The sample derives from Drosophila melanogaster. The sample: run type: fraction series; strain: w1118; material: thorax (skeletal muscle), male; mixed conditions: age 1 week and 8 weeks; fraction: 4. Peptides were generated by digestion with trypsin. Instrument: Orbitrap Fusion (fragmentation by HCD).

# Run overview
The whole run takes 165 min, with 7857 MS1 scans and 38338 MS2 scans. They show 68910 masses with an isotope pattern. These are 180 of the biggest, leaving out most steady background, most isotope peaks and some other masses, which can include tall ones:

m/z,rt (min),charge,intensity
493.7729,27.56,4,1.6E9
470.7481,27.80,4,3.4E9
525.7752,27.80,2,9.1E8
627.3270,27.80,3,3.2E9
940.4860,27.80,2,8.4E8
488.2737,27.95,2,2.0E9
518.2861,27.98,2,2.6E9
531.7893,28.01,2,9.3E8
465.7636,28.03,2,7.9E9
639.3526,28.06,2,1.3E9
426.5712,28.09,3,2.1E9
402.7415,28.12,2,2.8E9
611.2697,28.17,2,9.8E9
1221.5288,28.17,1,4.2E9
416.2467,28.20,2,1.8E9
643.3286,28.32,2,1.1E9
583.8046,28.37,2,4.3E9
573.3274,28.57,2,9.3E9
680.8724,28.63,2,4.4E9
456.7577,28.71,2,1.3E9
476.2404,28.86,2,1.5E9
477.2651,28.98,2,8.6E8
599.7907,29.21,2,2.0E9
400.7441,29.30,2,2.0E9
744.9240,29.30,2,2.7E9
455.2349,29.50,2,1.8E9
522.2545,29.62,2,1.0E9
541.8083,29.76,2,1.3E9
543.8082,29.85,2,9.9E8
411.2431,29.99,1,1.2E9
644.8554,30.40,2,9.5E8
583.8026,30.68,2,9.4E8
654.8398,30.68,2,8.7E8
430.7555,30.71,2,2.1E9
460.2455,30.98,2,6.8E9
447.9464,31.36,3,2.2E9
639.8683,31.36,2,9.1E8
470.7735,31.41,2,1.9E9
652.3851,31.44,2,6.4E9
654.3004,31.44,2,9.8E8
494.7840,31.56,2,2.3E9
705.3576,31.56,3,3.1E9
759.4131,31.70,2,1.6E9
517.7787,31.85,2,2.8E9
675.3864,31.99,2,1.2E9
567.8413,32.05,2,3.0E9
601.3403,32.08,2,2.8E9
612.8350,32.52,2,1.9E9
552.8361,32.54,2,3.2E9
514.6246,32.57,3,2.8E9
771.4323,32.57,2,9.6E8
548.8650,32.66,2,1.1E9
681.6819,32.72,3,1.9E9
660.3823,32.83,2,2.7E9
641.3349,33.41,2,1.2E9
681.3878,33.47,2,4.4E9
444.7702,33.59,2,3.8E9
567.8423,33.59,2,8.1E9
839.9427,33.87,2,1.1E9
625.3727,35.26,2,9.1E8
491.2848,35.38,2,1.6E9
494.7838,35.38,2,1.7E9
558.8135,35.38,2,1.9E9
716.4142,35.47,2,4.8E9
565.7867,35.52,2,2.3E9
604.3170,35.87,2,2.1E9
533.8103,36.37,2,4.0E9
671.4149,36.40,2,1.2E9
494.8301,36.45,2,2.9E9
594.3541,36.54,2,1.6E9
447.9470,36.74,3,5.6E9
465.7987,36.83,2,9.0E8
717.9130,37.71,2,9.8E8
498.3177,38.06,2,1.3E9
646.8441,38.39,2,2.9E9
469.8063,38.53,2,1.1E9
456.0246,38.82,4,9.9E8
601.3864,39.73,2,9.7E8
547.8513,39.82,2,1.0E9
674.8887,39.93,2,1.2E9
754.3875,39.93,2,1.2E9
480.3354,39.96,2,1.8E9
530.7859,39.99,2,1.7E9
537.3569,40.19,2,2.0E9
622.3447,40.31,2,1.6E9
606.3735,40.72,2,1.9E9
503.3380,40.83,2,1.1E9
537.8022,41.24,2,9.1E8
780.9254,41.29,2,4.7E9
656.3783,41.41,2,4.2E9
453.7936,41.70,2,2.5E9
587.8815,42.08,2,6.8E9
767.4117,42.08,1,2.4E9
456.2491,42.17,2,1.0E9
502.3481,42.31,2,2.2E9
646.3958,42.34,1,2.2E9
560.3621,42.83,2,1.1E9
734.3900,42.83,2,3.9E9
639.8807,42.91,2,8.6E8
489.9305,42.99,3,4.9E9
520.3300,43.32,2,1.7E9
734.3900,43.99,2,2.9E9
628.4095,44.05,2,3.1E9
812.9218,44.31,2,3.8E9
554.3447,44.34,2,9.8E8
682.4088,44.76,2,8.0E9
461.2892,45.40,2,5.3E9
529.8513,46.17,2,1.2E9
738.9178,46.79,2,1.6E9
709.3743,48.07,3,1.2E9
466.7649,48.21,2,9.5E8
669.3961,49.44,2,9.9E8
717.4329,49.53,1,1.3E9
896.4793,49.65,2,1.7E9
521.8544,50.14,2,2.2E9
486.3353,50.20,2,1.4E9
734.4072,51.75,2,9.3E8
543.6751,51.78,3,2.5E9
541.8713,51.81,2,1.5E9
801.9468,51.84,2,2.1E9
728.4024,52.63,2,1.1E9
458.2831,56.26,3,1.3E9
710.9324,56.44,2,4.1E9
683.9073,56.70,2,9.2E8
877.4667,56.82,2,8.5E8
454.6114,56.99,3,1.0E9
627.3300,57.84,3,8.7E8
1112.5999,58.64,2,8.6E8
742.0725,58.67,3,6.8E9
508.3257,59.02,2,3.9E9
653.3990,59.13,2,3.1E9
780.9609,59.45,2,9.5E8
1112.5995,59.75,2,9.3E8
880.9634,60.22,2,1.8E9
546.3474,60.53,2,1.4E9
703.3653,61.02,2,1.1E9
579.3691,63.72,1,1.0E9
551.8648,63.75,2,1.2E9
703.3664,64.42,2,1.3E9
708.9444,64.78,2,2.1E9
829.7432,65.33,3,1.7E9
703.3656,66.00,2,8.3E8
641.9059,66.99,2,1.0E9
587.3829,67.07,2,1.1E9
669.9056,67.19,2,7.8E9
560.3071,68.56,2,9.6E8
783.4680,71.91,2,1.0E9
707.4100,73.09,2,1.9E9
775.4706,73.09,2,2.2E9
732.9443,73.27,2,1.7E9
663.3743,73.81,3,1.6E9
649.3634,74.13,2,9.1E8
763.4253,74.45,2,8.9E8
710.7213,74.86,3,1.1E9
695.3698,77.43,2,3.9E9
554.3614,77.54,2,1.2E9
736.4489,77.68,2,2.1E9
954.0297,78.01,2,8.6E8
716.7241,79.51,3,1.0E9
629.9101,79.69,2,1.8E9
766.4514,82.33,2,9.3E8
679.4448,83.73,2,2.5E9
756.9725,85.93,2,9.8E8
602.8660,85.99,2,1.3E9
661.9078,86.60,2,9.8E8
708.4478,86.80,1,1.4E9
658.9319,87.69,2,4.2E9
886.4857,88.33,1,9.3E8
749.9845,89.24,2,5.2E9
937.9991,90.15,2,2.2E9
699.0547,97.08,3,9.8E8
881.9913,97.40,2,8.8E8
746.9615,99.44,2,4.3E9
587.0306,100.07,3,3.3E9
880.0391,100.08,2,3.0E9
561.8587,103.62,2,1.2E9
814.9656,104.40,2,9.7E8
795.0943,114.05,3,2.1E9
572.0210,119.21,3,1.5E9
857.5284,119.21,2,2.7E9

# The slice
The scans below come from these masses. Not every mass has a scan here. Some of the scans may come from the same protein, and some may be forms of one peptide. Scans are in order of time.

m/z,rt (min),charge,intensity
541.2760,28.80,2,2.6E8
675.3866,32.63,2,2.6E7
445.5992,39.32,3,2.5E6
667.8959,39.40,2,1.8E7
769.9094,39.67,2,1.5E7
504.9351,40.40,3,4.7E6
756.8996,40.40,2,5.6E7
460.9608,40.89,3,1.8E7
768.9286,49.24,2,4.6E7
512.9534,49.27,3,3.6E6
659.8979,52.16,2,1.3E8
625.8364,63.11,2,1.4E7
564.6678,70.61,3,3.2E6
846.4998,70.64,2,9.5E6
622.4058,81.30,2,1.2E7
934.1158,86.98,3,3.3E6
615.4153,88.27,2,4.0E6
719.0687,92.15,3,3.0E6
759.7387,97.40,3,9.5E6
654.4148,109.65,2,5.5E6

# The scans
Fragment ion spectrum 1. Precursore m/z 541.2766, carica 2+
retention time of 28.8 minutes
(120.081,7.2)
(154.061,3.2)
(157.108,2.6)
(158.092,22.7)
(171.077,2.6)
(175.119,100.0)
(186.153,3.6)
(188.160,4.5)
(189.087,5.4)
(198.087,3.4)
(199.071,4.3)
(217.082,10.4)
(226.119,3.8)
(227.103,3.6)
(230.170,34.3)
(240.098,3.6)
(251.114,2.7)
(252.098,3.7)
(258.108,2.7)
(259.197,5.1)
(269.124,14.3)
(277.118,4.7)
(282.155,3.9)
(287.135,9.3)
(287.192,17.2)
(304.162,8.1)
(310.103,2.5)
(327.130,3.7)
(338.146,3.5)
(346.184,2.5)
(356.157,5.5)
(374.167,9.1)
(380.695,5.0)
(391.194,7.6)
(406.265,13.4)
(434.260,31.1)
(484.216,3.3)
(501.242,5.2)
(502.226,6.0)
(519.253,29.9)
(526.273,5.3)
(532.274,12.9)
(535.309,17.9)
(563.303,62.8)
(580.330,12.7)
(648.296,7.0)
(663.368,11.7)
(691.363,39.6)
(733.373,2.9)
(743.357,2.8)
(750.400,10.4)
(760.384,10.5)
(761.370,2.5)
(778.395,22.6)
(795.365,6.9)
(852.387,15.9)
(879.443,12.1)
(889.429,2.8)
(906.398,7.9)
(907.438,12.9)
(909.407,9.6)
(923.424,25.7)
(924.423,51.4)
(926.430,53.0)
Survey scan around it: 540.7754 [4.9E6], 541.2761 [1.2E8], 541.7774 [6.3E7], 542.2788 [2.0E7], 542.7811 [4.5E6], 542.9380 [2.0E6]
Putative IDs:
1. (tmt)-GFEQSER - 0.99
What each peak is: F immonium at 120.081 | y1-H2O at 157.108 | y1-NH3 at 158.092 | y1 at 175.119 | internal-SE-CO at 189.087 | internal-SE-H2O at 199.071 | internal-SE at 217.082 | tag ion at 230.170 | internal-EQ-H2O at 240.098 | internal-EQ at 258.108 | a1 at 259.197 | internal-FE at 277.118 | y2-NH3 at 287.135 | b1 at 287.192 | y2 at 304.162 | y3-NH3 at 374.167 | y3 at 391.194 | a2 at 406.265 | b2 at 434.260 | y4-H2O at 501.242 | y4-NH3 at 502.226 | y4 at 519.253 | precursor-H2O 2+ at 532.274 | a3 at 535.309 | b3 at 563.303 | y5 at 648.296 | a4 at 663.368 | b4 at 691.363 | a5 at 750.400 | b5-H2O at 760.384 | b5-NH3 at 761.370 | b5 at 778.395 | y6 at 795.365 | a6 at 879.443 | b6-H2O at 889.429 | b6 at 907.438

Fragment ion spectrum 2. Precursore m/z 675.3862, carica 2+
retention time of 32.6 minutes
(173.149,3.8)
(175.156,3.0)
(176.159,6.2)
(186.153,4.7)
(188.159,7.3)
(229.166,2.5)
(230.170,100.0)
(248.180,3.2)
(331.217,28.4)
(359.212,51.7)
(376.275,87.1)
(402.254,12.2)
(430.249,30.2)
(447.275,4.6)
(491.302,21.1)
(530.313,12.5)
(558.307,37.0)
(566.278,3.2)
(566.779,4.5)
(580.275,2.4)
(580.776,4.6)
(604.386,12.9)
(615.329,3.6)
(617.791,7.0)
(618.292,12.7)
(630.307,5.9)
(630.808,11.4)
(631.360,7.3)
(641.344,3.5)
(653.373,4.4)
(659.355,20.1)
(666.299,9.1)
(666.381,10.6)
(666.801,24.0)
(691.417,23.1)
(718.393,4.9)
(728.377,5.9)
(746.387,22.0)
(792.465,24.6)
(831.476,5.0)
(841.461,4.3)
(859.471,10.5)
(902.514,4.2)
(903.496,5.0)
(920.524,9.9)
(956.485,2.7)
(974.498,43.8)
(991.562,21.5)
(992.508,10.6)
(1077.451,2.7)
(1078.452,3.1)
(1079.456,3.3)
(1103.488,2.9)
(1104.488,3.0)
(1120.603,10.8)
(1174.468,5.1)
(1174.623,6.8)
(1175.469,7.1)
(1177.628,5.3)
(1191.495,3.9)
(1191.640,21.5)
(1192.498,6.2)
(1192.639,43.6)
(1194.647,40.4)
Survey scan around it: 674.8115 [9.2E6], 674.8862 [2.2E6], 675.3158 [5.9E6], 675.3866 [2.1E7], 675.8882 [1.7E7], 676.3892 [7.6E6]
Putative IDs:
1. (tmt)-EAQTSLDK(tmt) - 0.99
What each peak is: tag ion at 230.170 | a1 at 331.217 | b1 at 359.212 | y1 at 376.275 | a2 at 402.254 | b2 at 430.249 | y2 at 491.302 | a3 at 530.313 | b3 at 558.307 | y3 at 604.386 | a4 at 631.360 | b4-H2O at 641.344 | b4 at 659.355 | precursor-H2O 2+ at 666.381 | y4 at 691.417 | a5 at 718.393 | b5-H2O at 728.377 | b5 at 746.387 | y5 at 792.465 | a6 at 831.476 | b6-H2O at 841.461 | b6 at 859.471 | y6-H2O at 902.514 | y6-NH3 at 903.496 | y6 at 920.524 | b7-H2O at 956.485 | b7 at 974.498 | y7 at 991.562

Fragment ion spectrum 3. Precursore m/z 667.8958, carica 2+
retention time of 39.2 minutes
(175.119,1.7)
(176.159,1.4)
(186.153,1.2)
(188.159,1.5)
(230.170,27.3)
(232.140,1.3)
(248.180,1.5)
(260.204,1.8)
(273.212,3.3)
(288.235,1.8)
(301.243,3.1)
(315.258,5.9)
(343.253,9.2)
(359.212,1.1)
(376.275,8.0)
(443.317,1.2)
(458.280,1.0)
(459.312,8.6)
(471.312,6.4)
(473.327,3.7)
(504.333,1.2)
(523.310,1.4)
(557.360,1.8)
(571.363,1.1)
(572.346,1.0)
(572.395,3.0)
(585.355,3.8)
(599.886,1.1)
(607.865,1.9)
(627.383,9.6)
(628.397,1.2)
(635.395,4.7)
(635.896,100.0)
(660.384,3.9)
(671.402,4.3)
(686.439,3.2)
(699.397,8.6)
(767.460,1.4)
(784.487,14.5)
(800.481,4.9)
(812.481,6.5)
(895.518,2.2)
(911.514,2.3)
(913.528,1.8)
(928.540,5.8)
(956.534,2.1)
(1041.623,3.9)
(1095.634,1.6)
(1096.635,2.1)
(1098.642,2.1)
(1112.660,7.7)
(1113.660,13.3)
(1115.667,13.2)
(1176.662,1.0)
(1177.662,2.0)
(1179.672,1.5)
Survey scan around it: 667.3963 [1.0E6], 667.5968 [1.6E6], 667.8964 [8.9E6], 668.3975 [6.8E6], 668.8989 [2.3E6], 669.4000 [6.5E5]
Putative IDs:
1. (tmt)-LQNNIM(ox)K(tmt) - 0.99
What each peak is: tag ion at 230.170 | a1 at 315.258 | b1 at 343.253 | y1 at 376.275 | a2 at 443.317 | y2-CH4SO at 459.312 | b2 at 471.312 | y2 at 523.310 | a3 at 557.360 | y3-CH4SO at 572.395 | b3 at 585.355 | precursor-CH4SO 2+ at 635.896 | a4 at 671.402 | y4-CH4SO at 686.439 | b4 at 699.397 | a5 at 784.487 | y5-CH4SO at 800.481 | b5 at 812.481 | b6-CH4SO at 895.518 | y6-CH4SO at 928.540

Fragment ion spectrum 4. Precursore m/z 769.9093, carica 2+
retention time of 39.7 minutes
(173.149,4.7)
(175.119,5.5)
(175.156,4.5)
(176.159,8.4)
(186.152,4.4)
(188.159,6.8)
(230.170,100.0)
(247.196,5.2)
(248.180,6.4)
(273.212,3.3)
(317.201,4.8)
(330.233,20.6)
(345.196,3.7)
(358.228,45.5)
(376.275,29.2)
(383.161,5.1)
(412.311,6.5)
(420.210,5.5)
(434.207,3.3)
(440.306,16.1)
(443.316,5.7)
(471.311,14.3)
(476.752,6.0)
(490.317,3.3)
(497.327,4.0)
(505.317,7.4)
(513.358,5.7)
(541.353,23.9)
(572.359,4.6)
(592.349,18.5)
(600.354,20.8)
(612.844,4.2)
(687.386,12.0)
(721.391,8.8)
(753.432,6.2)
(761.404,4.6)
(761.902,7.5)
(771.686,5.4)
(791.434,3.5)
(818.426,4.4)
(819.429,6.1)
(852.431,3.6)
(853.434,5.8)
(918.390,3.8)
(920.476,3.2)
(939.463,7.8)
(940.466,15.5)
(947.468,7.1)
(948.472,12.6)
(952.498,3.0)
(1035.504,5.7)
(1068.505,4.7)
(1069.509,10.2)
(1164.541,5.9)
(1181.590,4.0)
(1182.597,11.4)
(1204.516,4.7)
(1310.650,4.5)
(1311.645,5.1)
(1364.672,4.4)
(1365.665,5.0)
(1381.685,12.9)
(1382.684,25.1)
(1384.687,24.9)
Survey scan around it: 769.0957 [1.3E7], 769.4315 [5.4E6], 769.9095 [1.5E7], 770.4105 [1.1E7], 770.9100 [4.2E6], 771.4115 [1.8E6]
Putative IDs:
1. (tmt)-QLESMESEK(tmt) - 0.99
What each peak is: tag ion at 230.170 | a1 at 330.233 | b1 at 358.228 | y1 at 376.275 | a2 at 443.316 | b2 at 471.311 | y2 at 505.317 | a3 at 572.359 | y3 at 592.349 | b3 at 600.354 | b4 at 687.386 | y4 at 721.391 | b5 at 818.426 | y5 at 852.431 | y6 at 939.463 | b6 at 947.468 | y7 at 1068.505 | y8 at 1181.590

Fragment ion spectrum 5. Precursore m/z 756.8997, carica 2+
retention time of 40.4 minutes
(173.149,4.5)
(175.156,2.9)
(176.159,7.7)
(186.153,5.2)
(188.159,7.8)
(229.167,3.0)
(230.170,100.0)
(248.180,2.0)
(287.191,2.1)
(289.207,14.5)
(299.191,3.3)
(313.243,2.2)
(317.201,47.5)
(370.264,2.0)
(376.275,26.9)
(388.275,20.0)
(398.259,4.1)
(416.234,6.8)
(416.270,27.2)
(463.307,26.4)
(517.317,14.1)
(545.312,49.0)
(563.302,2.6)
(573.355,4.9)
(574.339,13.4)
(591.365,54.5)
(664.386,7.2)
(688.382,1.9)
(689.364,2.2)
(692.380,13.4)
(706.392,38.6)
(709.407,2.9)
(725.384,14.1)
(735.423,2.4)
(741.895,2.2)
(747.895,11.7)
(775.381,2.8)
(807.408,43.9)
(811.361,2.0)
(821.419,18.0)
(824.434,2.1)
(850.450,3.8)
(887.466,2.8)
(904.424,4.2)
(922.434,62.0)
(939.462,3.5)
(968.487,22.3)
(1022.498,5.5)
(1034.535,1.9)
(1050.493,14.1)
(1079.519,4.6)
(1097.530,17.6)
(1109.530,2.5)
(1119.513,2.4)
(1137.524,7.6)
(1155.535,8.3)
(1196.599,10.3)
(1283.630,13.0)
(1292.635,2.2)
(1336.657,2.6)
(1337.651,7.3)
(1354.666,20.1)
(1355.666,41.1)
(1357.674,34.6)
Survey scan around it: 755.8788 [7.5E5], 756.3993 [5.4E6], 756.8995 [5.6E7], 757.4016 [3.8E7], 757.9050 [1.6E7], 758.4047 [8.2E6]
Putative IDs:
1. (tmt)-SVEFDDQSK(tmt) - 0.99
What each peak is: tag ion at 230.170 | a1 at 289.207 | b1 at 317.201 | y1 at 376.275 | a2 at 388.275 | b2-H2O at 398.259 | b2 at 416.270 | y2 at 463.307 | a3 at 517.317 | b3 at 545.312 | y3-H2O at 573.355 | y3-NH3 at 574.339 | y3 at 591.365 | a4 at 664.386 | y4-H2O at 688.382 | y4-NH3 at 689.364 | b4 at 692.380 | y4 at 706.392 | precursor-H2O 2+ at 747.895 | b5 at 807.408 | y5 at 821.419 | b6-H2O at 904.424 | b6 at 922.434 | y6 at 968.487 | a7 at 1022.498 | b7 at 1050.493 | y7-H2O at 1079.519 | y7 at 1097.530 | a8 at 1109.530 | b8-H2O at 1119.513 | b8 at 1137.524 | y8 at 1196.599

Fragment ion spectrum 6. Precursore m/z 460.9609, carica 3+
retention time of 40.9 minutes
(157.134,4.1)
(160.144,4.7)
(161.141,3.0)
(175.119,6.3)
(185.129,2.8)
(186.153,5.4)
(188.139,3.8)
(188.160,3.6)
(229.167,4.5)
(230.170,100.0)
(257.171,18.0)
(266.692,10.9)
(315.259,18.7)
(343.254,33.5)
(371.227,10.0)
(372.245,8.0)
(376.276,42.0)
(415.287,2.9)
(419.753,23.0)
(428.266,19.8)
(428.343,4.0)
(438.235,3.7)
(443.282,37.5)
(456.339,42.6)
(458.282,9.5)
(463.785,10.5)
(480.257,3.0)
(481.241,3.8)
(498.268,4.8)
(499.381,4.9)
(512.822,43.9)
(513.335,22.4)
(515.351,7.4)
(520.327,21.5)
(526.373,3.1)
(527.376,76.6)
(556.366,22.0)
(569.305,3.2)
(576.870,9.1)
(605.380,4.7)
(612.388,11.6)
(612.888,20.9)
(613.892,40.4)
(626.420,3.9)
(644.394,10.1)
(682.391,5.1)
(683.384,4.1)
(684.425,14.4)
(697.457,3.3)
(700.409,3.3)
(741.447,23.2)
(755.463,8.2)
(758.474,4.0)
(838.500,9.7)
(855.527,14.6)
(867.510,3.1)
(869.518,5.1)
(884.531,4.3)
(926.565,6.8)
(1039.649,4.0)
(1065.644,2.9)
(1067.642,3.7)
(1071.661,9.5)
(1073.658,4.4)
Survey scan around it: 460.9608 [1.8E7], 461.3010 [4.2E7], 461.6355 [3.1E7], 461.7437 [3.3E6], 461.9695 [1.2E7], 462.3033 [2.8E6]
Putative IDs:
1. (tmt)-AAAIQAIHK(tmt) - 0.99
What each peak is: tag ion at 230.170 | y2 2+ at 257.171 | b2 at 372.245 | y1 at 376.276 | a3 at 415.287 | b3 at 443.282 | y2 at 513.335 | b4 at 556.366 | y3 at 626.420 | b5 at 684.425 | y4 at 697.457 | b6 at 755.463

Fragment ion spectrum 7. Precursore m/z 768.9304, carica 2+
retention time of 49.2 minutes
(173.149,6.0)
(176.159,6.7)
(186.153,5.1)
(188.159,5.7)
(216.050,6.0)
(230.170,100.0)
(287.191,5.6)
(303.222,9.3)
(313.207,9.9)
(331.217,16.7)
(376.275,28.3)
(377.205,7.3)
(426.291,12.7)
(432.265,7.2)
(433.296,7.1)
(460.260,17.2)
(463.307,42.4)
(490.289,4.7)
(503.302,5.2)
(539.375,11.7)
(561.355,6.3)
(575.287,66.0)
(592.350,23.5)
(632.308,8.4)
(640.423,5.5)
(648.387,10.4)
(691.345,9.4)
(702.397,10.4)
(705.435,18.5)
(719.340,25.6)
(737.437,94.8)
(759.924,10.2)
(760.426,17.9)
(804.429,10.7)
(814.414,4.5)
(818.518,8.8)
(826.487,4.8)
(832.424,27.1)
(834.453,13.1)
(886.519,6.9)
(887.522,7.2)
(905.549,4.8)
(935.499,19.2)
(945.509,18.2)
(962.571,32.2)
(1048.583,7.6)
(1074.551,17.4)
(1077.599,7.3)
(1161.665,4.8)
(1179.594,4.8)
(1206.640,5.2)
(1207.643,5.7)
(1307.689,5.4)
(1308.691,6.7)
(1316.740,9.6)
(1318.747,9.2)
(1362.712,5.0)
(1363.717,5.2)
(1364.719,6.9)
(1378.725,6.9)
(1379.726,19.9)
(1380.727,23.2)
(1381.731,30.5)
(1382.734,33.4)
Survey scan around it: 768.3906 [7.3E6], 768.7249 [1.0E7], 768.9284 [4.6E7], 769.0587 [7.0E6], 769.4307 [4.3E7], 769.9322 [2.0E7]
Putative IDs:
1. (tmt)-TEDGSLLESK(tmt) - 0.99
What each peak is: tag ion at 230.170 | a1 at 303.222 | b1 at 331.217 | y1 at 376.275 | a2 at 432.265 | b2 at 460.260 | y2 at 463.307 | b3 at 575.287 | y3 at 592.350 | b4 at 632.308 | a5 at 691.345 | y4 at 705.435 | b5 at 719.340 | precursor-H2O 2+ at 759.924 | precursor-H2O 2+ isotope at 760.426 | a6 at 804.429 | b6-H2O at 814.414 | y5 at 818.518 | b6 at 832.424 | y6 at 905.549 | b7 at 945.509 | y7 at 962.571 | b8 at 1074.551 | y8 at 1077.599 | y9 at 1206.640 | y9 isotope at 1207.643

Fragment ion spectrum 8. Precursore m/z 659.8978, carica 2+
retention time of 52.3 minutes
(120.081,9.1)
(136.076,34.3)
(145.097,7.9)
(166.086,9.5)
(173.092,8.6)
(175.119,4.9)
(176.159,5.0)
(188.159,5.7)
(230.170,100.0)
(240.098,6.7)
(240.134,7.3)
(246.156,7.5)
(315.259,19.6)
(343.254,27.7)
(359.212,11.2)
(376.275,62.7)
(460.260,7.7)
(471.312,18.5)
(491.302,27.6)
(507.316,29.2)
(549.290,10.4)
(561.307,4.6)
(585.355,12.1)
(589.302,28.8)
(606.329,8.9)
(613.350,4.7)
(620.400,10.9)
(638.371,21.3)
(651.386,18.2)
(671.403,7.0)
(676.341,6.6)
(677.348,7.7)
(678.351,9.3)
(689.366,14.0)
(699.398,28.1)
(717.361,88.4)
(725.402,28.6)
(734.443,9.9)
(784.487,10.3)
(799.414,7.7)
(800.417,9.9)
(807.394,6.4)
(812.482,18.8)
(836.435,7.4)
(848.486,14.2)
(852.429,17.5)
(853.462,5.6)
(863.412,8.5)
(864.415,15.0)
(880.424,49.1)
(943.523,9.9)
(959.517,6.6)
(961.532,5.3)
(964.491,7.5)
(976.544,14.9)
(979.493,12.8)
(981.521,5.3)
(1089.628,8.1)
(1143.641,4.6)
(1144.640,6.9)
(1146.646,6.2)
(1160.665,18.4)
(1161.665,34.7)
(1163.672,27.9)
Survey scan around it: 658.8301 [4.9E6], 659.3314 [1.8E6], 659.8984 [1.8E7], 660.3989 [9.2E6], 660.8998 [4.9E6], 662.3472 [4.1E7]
Relative to scan 3, this peptide measures about 16.00 Da lighter. Shared peaks include that scan's b1, b2, b3, b4, b5 and y1. Shifted by that mass: that scan's y2 to 507.316.
Putative IDs:
1. (tmt)-LQNNIMK(tmt) - 0.99
What each peak is: tag ion at 230.170 | a1 at 315.259 | b1 at 343.254 | y4-NH3 2+ at 359.212 | y1 at 376.275 | b2 at 471.312 | y2 at 507.316 | b3 at 585.355 | y3 at 620.400 | precursor-NH3 2+ at 651.386 | a4 at 671.403 | b4 at 699.398 | y4 at 734.443 | a5 at 784.487 | b5 at 812.482 | y5 at 848.486 | b6 at 943.523 | y6-NH3 at 959.517 | y6 at 976.544

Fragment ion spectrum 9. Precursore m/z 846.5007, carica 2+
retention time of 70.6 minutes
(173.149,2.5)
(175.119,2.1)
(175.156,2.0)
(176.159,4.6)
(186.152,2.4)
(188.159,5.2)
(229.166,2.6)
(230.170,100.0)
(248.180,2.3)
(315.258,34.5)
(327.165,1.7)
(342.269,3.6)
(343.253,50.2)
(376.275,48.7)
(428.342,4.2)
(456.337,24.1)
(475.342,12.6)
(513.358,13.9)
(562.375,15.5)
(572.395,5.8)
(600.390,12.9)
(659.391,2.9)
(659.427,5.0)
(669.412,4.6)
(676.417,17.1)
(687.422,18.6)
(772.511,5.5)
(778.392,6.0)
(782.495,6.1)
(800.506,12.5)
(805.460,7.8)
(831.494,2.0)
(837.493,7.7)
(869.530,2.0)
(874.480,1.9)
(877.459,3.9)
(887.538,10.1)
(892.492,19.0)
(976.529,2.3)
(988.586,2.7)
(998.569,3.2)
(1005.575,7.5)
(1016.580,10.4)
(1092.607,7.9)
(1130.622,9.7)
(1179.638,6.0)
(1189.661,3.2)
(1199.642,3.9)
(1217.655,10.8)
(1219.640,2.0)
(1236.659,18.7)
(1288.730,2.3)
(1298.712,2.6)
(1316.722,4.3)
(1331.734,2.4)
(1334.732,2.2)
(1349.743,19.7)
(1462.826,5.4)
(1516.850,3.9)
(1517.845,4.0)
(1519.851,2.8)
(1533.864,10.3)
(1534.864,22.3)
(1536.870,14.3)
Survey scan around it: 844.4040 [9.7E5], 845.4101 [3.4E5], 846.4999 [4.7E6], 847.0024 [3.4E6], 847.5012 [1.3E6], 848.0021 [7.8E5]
Putative IDs:
1. (tmt)-ILGSSLSENSVK(tmt) - 0.99
What each peak is: tag ion at 230.170 | a1 at 315.258 | b1 at 343.253 | y1 at 376.275 | a2 at 428.342 | b2 at 456.337 | y2 at 475.342 | b3 at 513.358 | y3 at 562.375 | a4 at 572.395 | b4 at 600.390 | y4-NH3 at 659.391 | a5 at 659.427 | b5-H2O at 669.412 | y4 at 676.417 | b5 at 687.422 | a6 at 772.511 | b6-H2O at 782.495 | b6 at 800.506 | y5 at 805.460 | precursor-H2O 2+ at 837.493 | b7-H2O at 869.530 | y6-H2O at 874.480 | b7 at 887.538 | y6 at 892.492 | a8 at 988.586 | b8-H2O at 998.569 | y7 at 1005.575 | b8 at 1016.580 | y8 at 1092.607 | b9 at 1130.622 | y9 at 1179.638 | a10 at 1189.661 | b10-H2O at 1199.642 | b10 at 1217.655 | y10-NH3 at 1219.640 | y10 at 1236.659 | a11 at 1288.730 | b11-H2O at 1298.712 | b11 at 1316.722 | y11-H2O at 1331.734 | y11 at 1349.743

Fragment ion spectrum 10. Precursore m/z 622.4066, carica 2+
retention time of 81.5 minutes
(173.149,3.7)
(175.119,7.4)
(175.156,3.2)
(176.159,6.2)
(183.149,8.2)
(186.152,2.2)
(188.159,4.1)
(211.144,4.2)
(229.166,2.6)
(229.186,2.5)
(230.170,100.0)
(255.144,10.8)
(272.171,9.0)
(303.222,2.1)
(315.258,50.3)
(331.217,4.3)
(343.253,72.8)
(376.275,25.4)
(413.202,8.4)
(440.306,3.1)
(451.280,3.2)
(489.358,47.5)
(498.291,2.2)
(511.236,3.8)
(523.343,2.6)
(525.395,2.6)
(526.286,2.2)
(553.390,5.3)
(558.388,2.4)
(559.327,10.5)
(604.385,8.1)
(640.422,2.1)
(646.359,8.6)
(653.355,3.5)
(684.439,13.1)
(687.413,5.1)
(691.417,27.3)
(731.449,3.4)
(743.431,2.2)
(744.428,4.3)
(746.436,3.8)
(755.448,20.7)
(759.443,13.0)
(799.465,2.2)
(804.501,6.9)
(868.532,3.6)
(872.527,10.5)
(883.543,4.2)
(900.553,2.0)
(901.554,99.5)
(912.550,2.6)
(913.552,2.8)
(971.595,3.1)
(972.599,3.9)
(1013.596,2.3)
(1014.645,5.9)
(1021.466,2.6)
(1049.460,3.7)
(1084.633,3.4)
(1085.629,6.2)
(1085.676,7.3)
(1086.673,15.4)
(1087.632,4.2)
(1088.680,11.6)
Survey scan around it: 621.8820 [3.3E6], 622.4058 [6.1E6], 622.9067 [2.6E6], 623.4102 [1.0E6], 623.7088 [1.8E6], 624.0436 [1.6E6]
Putative IDs:
1. (tmt)-LPISDIK(tmt) - 0.45
2. (tmt)-LPISDLK(tmt) - 0.45
What each peak is (top candidate): internal-PI-CO at 183.149 | internal-PI at 211.144 | tag ion at 230.170 | a1 at 315.258 | b1 at 343.253 | y1 at 376.275 | internal-PISD at 413.202 | b2 at 440.306 | y6 2+ at 451.280 | y2 at 489.358 | a3 at 525.395 | internal-PISDI at 526.286 | b3 at 553.390 | y3 at 604.385 | b4 at 640.422 | y4 at 691.417 | b5 at 755.448 | y5 at 804.501 | b6 at 868.532 | y6-H2O at 883.543 | y6 at 901.554

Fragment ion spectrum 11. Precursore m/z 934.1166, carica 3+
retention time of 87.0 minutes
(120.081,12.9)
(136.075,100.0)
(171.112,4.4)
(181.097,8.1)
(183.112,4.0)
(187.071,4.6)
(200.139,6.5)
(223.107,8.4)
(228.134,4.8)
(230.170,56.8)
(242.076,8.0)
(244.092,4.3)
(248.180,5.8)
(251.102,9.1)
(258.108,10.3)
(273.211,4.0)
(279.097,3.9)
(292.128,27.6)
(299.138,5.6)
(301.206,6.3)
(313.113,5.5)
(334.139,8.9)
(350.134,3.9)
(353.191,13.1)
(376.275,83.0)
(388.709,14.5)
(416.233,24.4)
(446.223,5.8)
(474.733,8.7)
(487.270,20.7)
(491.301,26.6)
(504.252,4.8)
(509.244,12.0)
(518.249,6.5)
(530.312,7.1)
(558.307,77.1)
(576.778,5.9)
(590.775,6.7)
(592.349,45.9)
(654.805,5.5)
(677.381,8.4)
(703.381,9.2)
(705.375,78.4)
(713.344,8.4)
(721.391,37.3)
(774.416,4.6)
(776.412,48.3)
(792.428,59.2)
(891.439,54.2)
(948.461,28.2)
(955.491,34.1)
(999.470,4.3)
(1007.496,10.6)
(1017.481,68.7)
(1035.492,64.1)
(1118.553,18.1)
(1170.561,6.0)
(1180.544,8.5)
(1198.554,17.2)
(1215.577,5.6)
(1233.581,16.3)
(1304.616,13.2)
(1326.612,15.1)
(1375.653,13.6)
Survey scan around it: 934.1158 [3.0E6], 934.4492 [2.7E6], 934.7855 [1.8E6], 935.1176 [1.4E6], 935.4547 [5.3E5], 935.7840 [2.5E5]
Putative IDs:
1. (tmt)-ADAAFADGSYQVAADYYAETDK(tmt) - 0.99
What each peak is: F immonium at 120.081 | Y immonium at 136.075 | internal-VA at 171.112 | internal-DA at 187.071 | internal-QV-CO at 200.139 | internal-SY-CO at 223.107 | internal-QV at 228.134 | tag ion at 230.170 | internal-ADG at 244.092 | internal-SY at 251.102 | internal-DAA at 258.108 | a1 at 273.211 | internal-DY at 279.097 | internal-YQ at 292.128 | b1 at 301.206 | internal-FAD at 334.139 | internal-ADY at 350.134 | y1 at 376.275 | b2 at 416.233 | b3 at 487.270 | y2 at 491.301 | a4 at 530.312 | b4 at 558.307 | y3 at 592.349 | a5 at 677.381 | y4-H2O at 703.381 | b5 at 705.375 | y4 at 721.391 | y5-H2O at 774.416 | b6 at 776.412 | y5 at 792.428 | b7 at 891.439 | b8 at 948.461 | y6 at 955.491 | a9 at 1007.496 | b9-H2O at 1017.481 | b9 at 1035.492 | y7 at 1118.553 | a10 at 1170.561 | b10-H2O at 1180.544 | b10 at 1198.554 | y8-H2O at 1215.577 | y8 at 1233.581 | y9 at 1304.616 | b11 at 1326.612 | y10 at 1375.653

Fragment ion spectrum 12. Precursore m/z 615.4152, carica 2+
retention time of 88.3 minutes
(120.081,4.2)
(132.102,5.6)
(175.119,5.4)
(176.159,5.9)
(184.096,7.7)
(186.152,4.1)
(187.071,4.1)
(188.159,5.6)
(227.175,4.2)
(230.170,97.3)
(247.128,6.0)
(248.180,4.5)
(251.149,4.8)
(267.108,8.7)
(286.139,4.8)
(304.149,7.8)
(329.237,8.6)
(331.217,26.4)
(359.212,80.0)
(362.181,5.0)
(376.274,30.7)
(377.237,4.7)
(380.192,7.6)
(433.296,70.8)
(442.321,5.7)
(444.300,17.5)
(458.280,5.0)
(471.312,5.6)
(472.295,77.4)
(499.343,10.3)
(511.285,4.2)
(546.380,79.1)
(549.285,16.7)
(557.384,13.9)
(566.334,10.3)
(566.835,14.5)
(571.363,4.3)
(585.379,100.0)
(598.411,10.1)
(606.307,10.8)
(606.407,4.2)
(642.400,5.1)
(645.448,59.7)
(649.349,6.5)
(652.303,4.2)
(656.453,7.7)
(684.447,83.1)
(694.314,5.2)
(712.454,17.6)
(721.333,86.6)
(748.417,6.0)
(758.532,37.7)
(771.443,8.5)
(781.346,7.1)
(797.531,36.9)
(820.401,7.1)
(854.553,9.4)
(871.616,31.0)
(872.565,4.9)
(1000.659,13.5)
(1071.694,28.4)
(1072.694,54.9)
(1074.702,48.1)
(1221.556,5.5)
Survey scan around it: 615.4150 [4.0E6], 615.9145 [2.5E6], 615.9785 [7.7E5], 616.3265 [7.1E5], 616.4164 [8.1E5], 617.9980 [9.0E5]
Putative IDs:
1. (tmt)-ELLVLGK(tmt) - 0.95
What each peak is: internal-LL at 227.175 | tag ion at 230.170 | a1 at 331.217 | b1 at 359.212 | y1 at 376.274 | y2 at 433.296 | a2 at 444.300 | b2 at 472.295 | y3 at 546.380 | a3 at 557.384 | b3 at 585.379 | precursor-H2O 2+ at 606.407 | y4 at 645.448 | a4 at 656.453 | b4 at 684.447 | y5 at 758.532 | b5 at 797.531 | b6 at 854.553 | y6 at 871.616

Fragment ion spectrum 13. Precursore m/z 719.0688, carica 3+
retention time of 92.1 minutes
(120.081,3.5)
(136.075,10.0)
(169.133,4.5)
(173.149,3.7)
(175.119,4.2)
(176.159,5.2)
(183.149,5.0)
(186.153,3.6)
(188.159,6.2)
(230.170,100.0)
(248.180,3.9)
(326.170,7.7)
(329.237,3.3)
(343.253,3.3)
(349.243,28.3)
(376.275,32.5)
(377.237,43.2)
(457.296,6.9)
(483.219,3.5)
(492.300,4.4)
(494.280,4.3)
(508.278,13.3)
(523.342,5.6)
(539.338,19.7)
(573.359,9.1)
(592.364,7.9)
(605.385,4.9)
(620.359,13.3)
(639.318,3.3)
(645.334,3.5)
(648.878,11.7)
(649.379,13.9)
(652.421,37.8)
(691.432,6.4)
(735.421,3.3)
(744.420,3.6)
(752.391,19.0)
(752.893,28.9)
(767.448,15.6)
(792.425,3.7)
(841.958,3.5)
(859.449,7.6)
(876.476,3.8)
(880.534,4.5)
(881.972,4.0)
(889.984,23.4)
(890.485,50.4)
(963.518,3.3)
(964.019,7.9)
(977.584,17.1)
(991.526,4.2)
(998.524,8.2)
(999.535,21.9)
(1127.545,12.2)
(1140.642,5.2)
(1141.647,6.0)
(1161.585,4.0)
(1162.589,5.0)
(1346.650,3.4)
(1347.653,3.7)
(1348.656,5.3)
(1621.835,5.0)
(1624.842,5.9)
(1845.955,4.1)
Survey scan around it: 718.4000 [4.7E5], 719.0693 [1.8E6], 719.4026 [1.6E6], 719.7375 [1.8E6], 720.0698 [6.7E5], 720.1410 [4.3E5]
Putative IDs:
1. (tmt)-FPVGNDRYPIDIYK(tmt) - 0.99
What each peak is: F immonium at 120.081 | Y immonium at 136.075 | tag ion at 230.170 | internal-PID at 326.170 | a1 at 349.243 | y1 at 376.275 | b1 at 377.237 | internal-PVGND at 483.219 | b7 2+ at 508.278 | y2 at 539.338 | b3 at 573.359 | internal-PVGNDR at 639.318 | y8 2+ at 648.878 | y8 2+ isotope at 649.379 | y3 at 652.421 | b5 at 744.420 | b11 2+ at 752.391 | b11 2+ isotope at 752.893 | y4 at 767.448 | b6 at 859.449 | y5 at 880.534 | y13 2+ at 889.984 | y6 at 977.584 | b7-NH3 at 998.524 | y7 at 1140.642 | y7 isotope at 1141.647 | b8-NH3 at 1161.585 | b8-NH3 isotope at 1162.589

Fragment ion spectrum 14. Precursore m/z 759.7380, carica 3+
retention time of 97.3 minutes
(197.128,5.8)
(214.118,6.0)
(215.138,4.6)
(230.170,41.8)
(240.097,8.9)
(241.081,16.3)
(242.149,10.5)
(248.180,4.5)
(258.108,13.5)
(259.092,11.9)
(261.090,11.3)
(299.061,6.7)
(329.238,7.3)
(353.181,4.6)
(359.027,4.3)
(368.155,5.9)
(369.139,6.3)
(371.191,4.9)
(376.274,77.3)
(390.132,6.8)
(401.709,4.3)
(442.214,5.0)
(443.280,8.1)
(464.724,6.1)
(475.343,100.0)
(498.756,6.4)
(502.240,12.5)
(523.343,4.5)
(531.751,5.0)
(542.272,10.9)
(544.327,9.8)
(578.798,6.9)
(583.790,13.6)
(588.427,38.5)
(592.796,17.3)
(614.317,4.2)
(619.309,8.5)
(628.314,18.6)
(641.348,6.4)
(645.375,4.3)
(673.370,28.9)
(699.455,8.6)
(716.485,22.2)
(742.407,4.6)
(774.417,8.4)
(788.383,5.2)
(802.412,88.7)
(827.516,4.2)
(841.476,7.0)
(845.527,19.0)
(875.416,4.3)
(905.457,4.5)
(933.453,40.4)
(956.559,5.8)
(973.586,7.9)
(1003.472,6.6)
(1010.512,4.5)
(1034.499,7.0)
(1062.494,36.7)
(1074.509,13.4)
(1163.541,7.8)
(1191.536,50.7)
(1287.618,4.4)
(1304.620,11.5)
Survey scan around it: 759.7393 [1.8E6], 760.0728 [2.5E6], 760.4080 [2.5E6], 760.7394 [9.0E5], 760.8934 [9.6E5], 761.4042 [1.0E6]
Putative IDs:
1. (tmt)-VNTEEMEELQEQIVK(tmt) - 0.99
What each peak is: tag ion at 230.170 | internal-QE-H2O at 240.097 | internal-EE-H2O at 241.081 | internal-LQ at 242.149 | internal-QE at 258.108 | internal-EE at 259.092 | internal-EM at 261.090 | b1 at 329.238 | internal-ELQ-H2O at 353.181 | internal-ELQ at 371.191 | y1 at 376.274 | internal-EEM at 390.132 | b2 at 443.280 | y2 at 475.343 | b3 at 544.327 | y3 at 588.427 | a4 at 645.375 | b4 at 673.370 | y4-NH3 at 699.455 | y4 at 716.485 | a5 at 774.417 | b5 at 802.412 | y5-H2O at 827.516 | y5 at 845.527 | a6 at 905.457 | b6 at 933.453 | y6-NH3 at 956.559 | y6 at 973.586 | a7 at 1034.499 | b7 at 1062.494 | a8 at 1163.541 | b8 at 1191.536 | b9 at 1304.620

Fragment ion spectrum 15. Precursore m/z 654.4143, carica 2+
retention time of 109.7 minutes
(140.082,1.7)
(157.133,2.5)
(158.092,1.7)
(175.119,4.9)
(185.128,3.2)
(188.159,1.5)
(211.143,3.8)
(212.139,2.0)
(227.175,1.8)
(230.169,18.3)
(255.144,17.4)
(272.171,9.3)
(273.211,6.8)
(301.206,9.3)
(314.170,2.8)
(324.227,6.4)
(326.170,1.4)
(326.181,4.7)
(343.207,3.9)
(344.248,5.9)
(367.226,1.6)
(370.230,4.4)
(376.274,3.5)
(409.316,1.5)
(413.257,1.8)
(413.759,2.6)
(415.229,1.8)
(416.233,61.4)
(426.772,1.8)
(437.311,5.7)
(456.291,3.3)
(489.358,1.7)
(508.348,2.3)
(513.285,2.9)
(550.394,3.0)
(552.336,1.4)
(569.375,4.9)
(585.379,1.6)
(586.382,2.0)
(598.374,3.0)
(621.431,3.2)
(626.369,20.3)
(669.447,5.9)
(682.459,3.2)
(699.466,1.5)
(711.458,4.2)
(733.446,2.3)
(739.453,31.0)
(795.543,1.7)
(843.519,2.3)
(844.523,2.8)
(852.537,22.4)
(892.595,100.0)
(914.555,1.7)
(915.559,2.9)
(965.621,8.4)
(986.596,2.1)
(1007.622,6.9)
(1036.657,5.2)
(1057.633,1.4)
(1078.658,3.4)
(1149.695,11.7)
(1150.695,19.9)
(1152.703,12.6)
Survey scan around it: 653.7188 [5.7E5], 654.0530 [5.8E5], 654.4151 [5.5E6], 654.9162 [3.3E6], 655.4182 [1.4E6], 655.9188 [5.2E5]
Putative IDs:
1. (tmt)-ADPLILLAPR - 0.99
What each peak is: internal-LA-CO at 157.133 | y1-NH3 at 158.092 | y1 at 175.119 | internal-LA at 185.128 | internal-PL at 211.143 | internal-LI at 227.175 | tag ion at 230.169 | y2-NH3 at 255.144 | y2 at 272.171 | a1 at 273.211 | b1 at 301.206 | internal-PLI at 324.227 | internal-DPL at 326.170 | y3-NH3 at 326.181 | y3 at 343.207 | b2 at 416.233 | internal-PLIL at 437.311 | y4 at 456.291 | b3 at 513.285 | internal-PLILL at 550.394 | y5 at 569.375 | a4 at 598.374 | internal-PLILLA at 621.431 | b4 at 626.369 | y6 at 682.459 | a5 at 711.458 | b5 at 739.453 | y7 at 795.543 | b6 at 852.537 | y8 at 892.595 | b7 at 965.621 | y9 at 1007.622 | b8 at 1036.657

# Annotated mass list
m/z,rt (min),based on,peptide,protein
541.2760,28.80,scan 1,(tmt)-GFEQSER,LanB1
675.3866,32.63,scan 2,(tmt)-EAQTSLDK(tmt),BicD
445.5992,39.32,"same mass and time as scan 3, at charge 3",(tmt)-LQNNIM(ox)K(tmt),LanB1
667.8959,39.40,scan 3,(tmt)-LQNNIM(ox)K(tmt),LanB1
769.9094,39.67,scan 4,(tmt)-QLESMESEK(tmt),BicD
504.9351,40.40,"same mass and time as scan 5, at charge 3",(tmt)-SVEFDDQSK(tmt),nompA
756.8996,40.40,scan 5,(tmt)-SVEFDDQSK(tmt),nompA
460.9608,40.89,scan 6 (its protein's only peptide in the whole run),(tmt)-AAAIQAIHK(tmt),bark (rests on one peptide)
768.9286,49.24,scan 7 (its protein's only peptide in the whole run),(tmt)-TEDGSLLESK(tmt),Cyp4ac2 (rests on one peptide)
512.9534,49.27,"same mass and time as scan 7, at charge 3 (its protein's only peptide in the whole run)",(tmt)-TEDGSLLESK(tmt),Cyp4ac2 (rests on one peptide)
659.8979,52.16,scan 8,(tmt)-LQNNIMK(tmt),LanB1
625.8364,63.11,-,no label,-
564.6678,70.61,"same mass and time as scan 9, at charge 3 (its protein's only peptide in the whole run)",(tmt)-ILGSSLSENSVK(tmt),spartin (rests on one peptide)
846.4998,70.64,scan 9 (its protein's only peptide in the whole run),(tmt)-ILGSSLSENSVK(tmt),spartin (rests on one peptide)
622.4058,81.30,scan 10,(tmt)-LPISDIK(tmt) (I or L uncertain),nompA
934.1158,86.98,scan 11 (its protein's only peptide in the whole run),(tmt)-ADAAFADGSYQVAADYYAETDK(tmt),dor (rests on one peptide)
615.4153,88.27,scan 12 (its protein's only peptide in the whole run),(tmt)-ELLVLGK(tmt),Kdm5 (rests on one peptide)
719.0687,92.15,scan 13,(tmt)-FPVGNDRYPIDIYK(tmt),nompA
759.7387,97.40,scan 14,(tmt)-VNTEEMEELQEQIVK(tmt),BicD
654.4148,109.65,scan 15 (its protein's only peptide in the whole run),(tmt)-ADPLILLAPR,RNaseZ (rests on one peptide)

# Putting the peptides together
- Scans 1, 3 and 8: 2 peptides of Laminin subunit beta-1 (LanB1, P11046). These scans cover residues 1484-1490 and 1660-1666 of its 1788 residues.
- Scans 2, 4 and 14: 3 peptides of Protein bicaudal D (BicD, P16568). These scans cover residues 333-341, 350-357 and 605-619 of its 782 residues.
- Scans 5, 10 and 13: 3 peptides of No-mechanoreceptor potential A long isoform (nompA, Q9BMD5). These scans cover residues 165-171, 284-292 and 780-793 of its 1557 residues.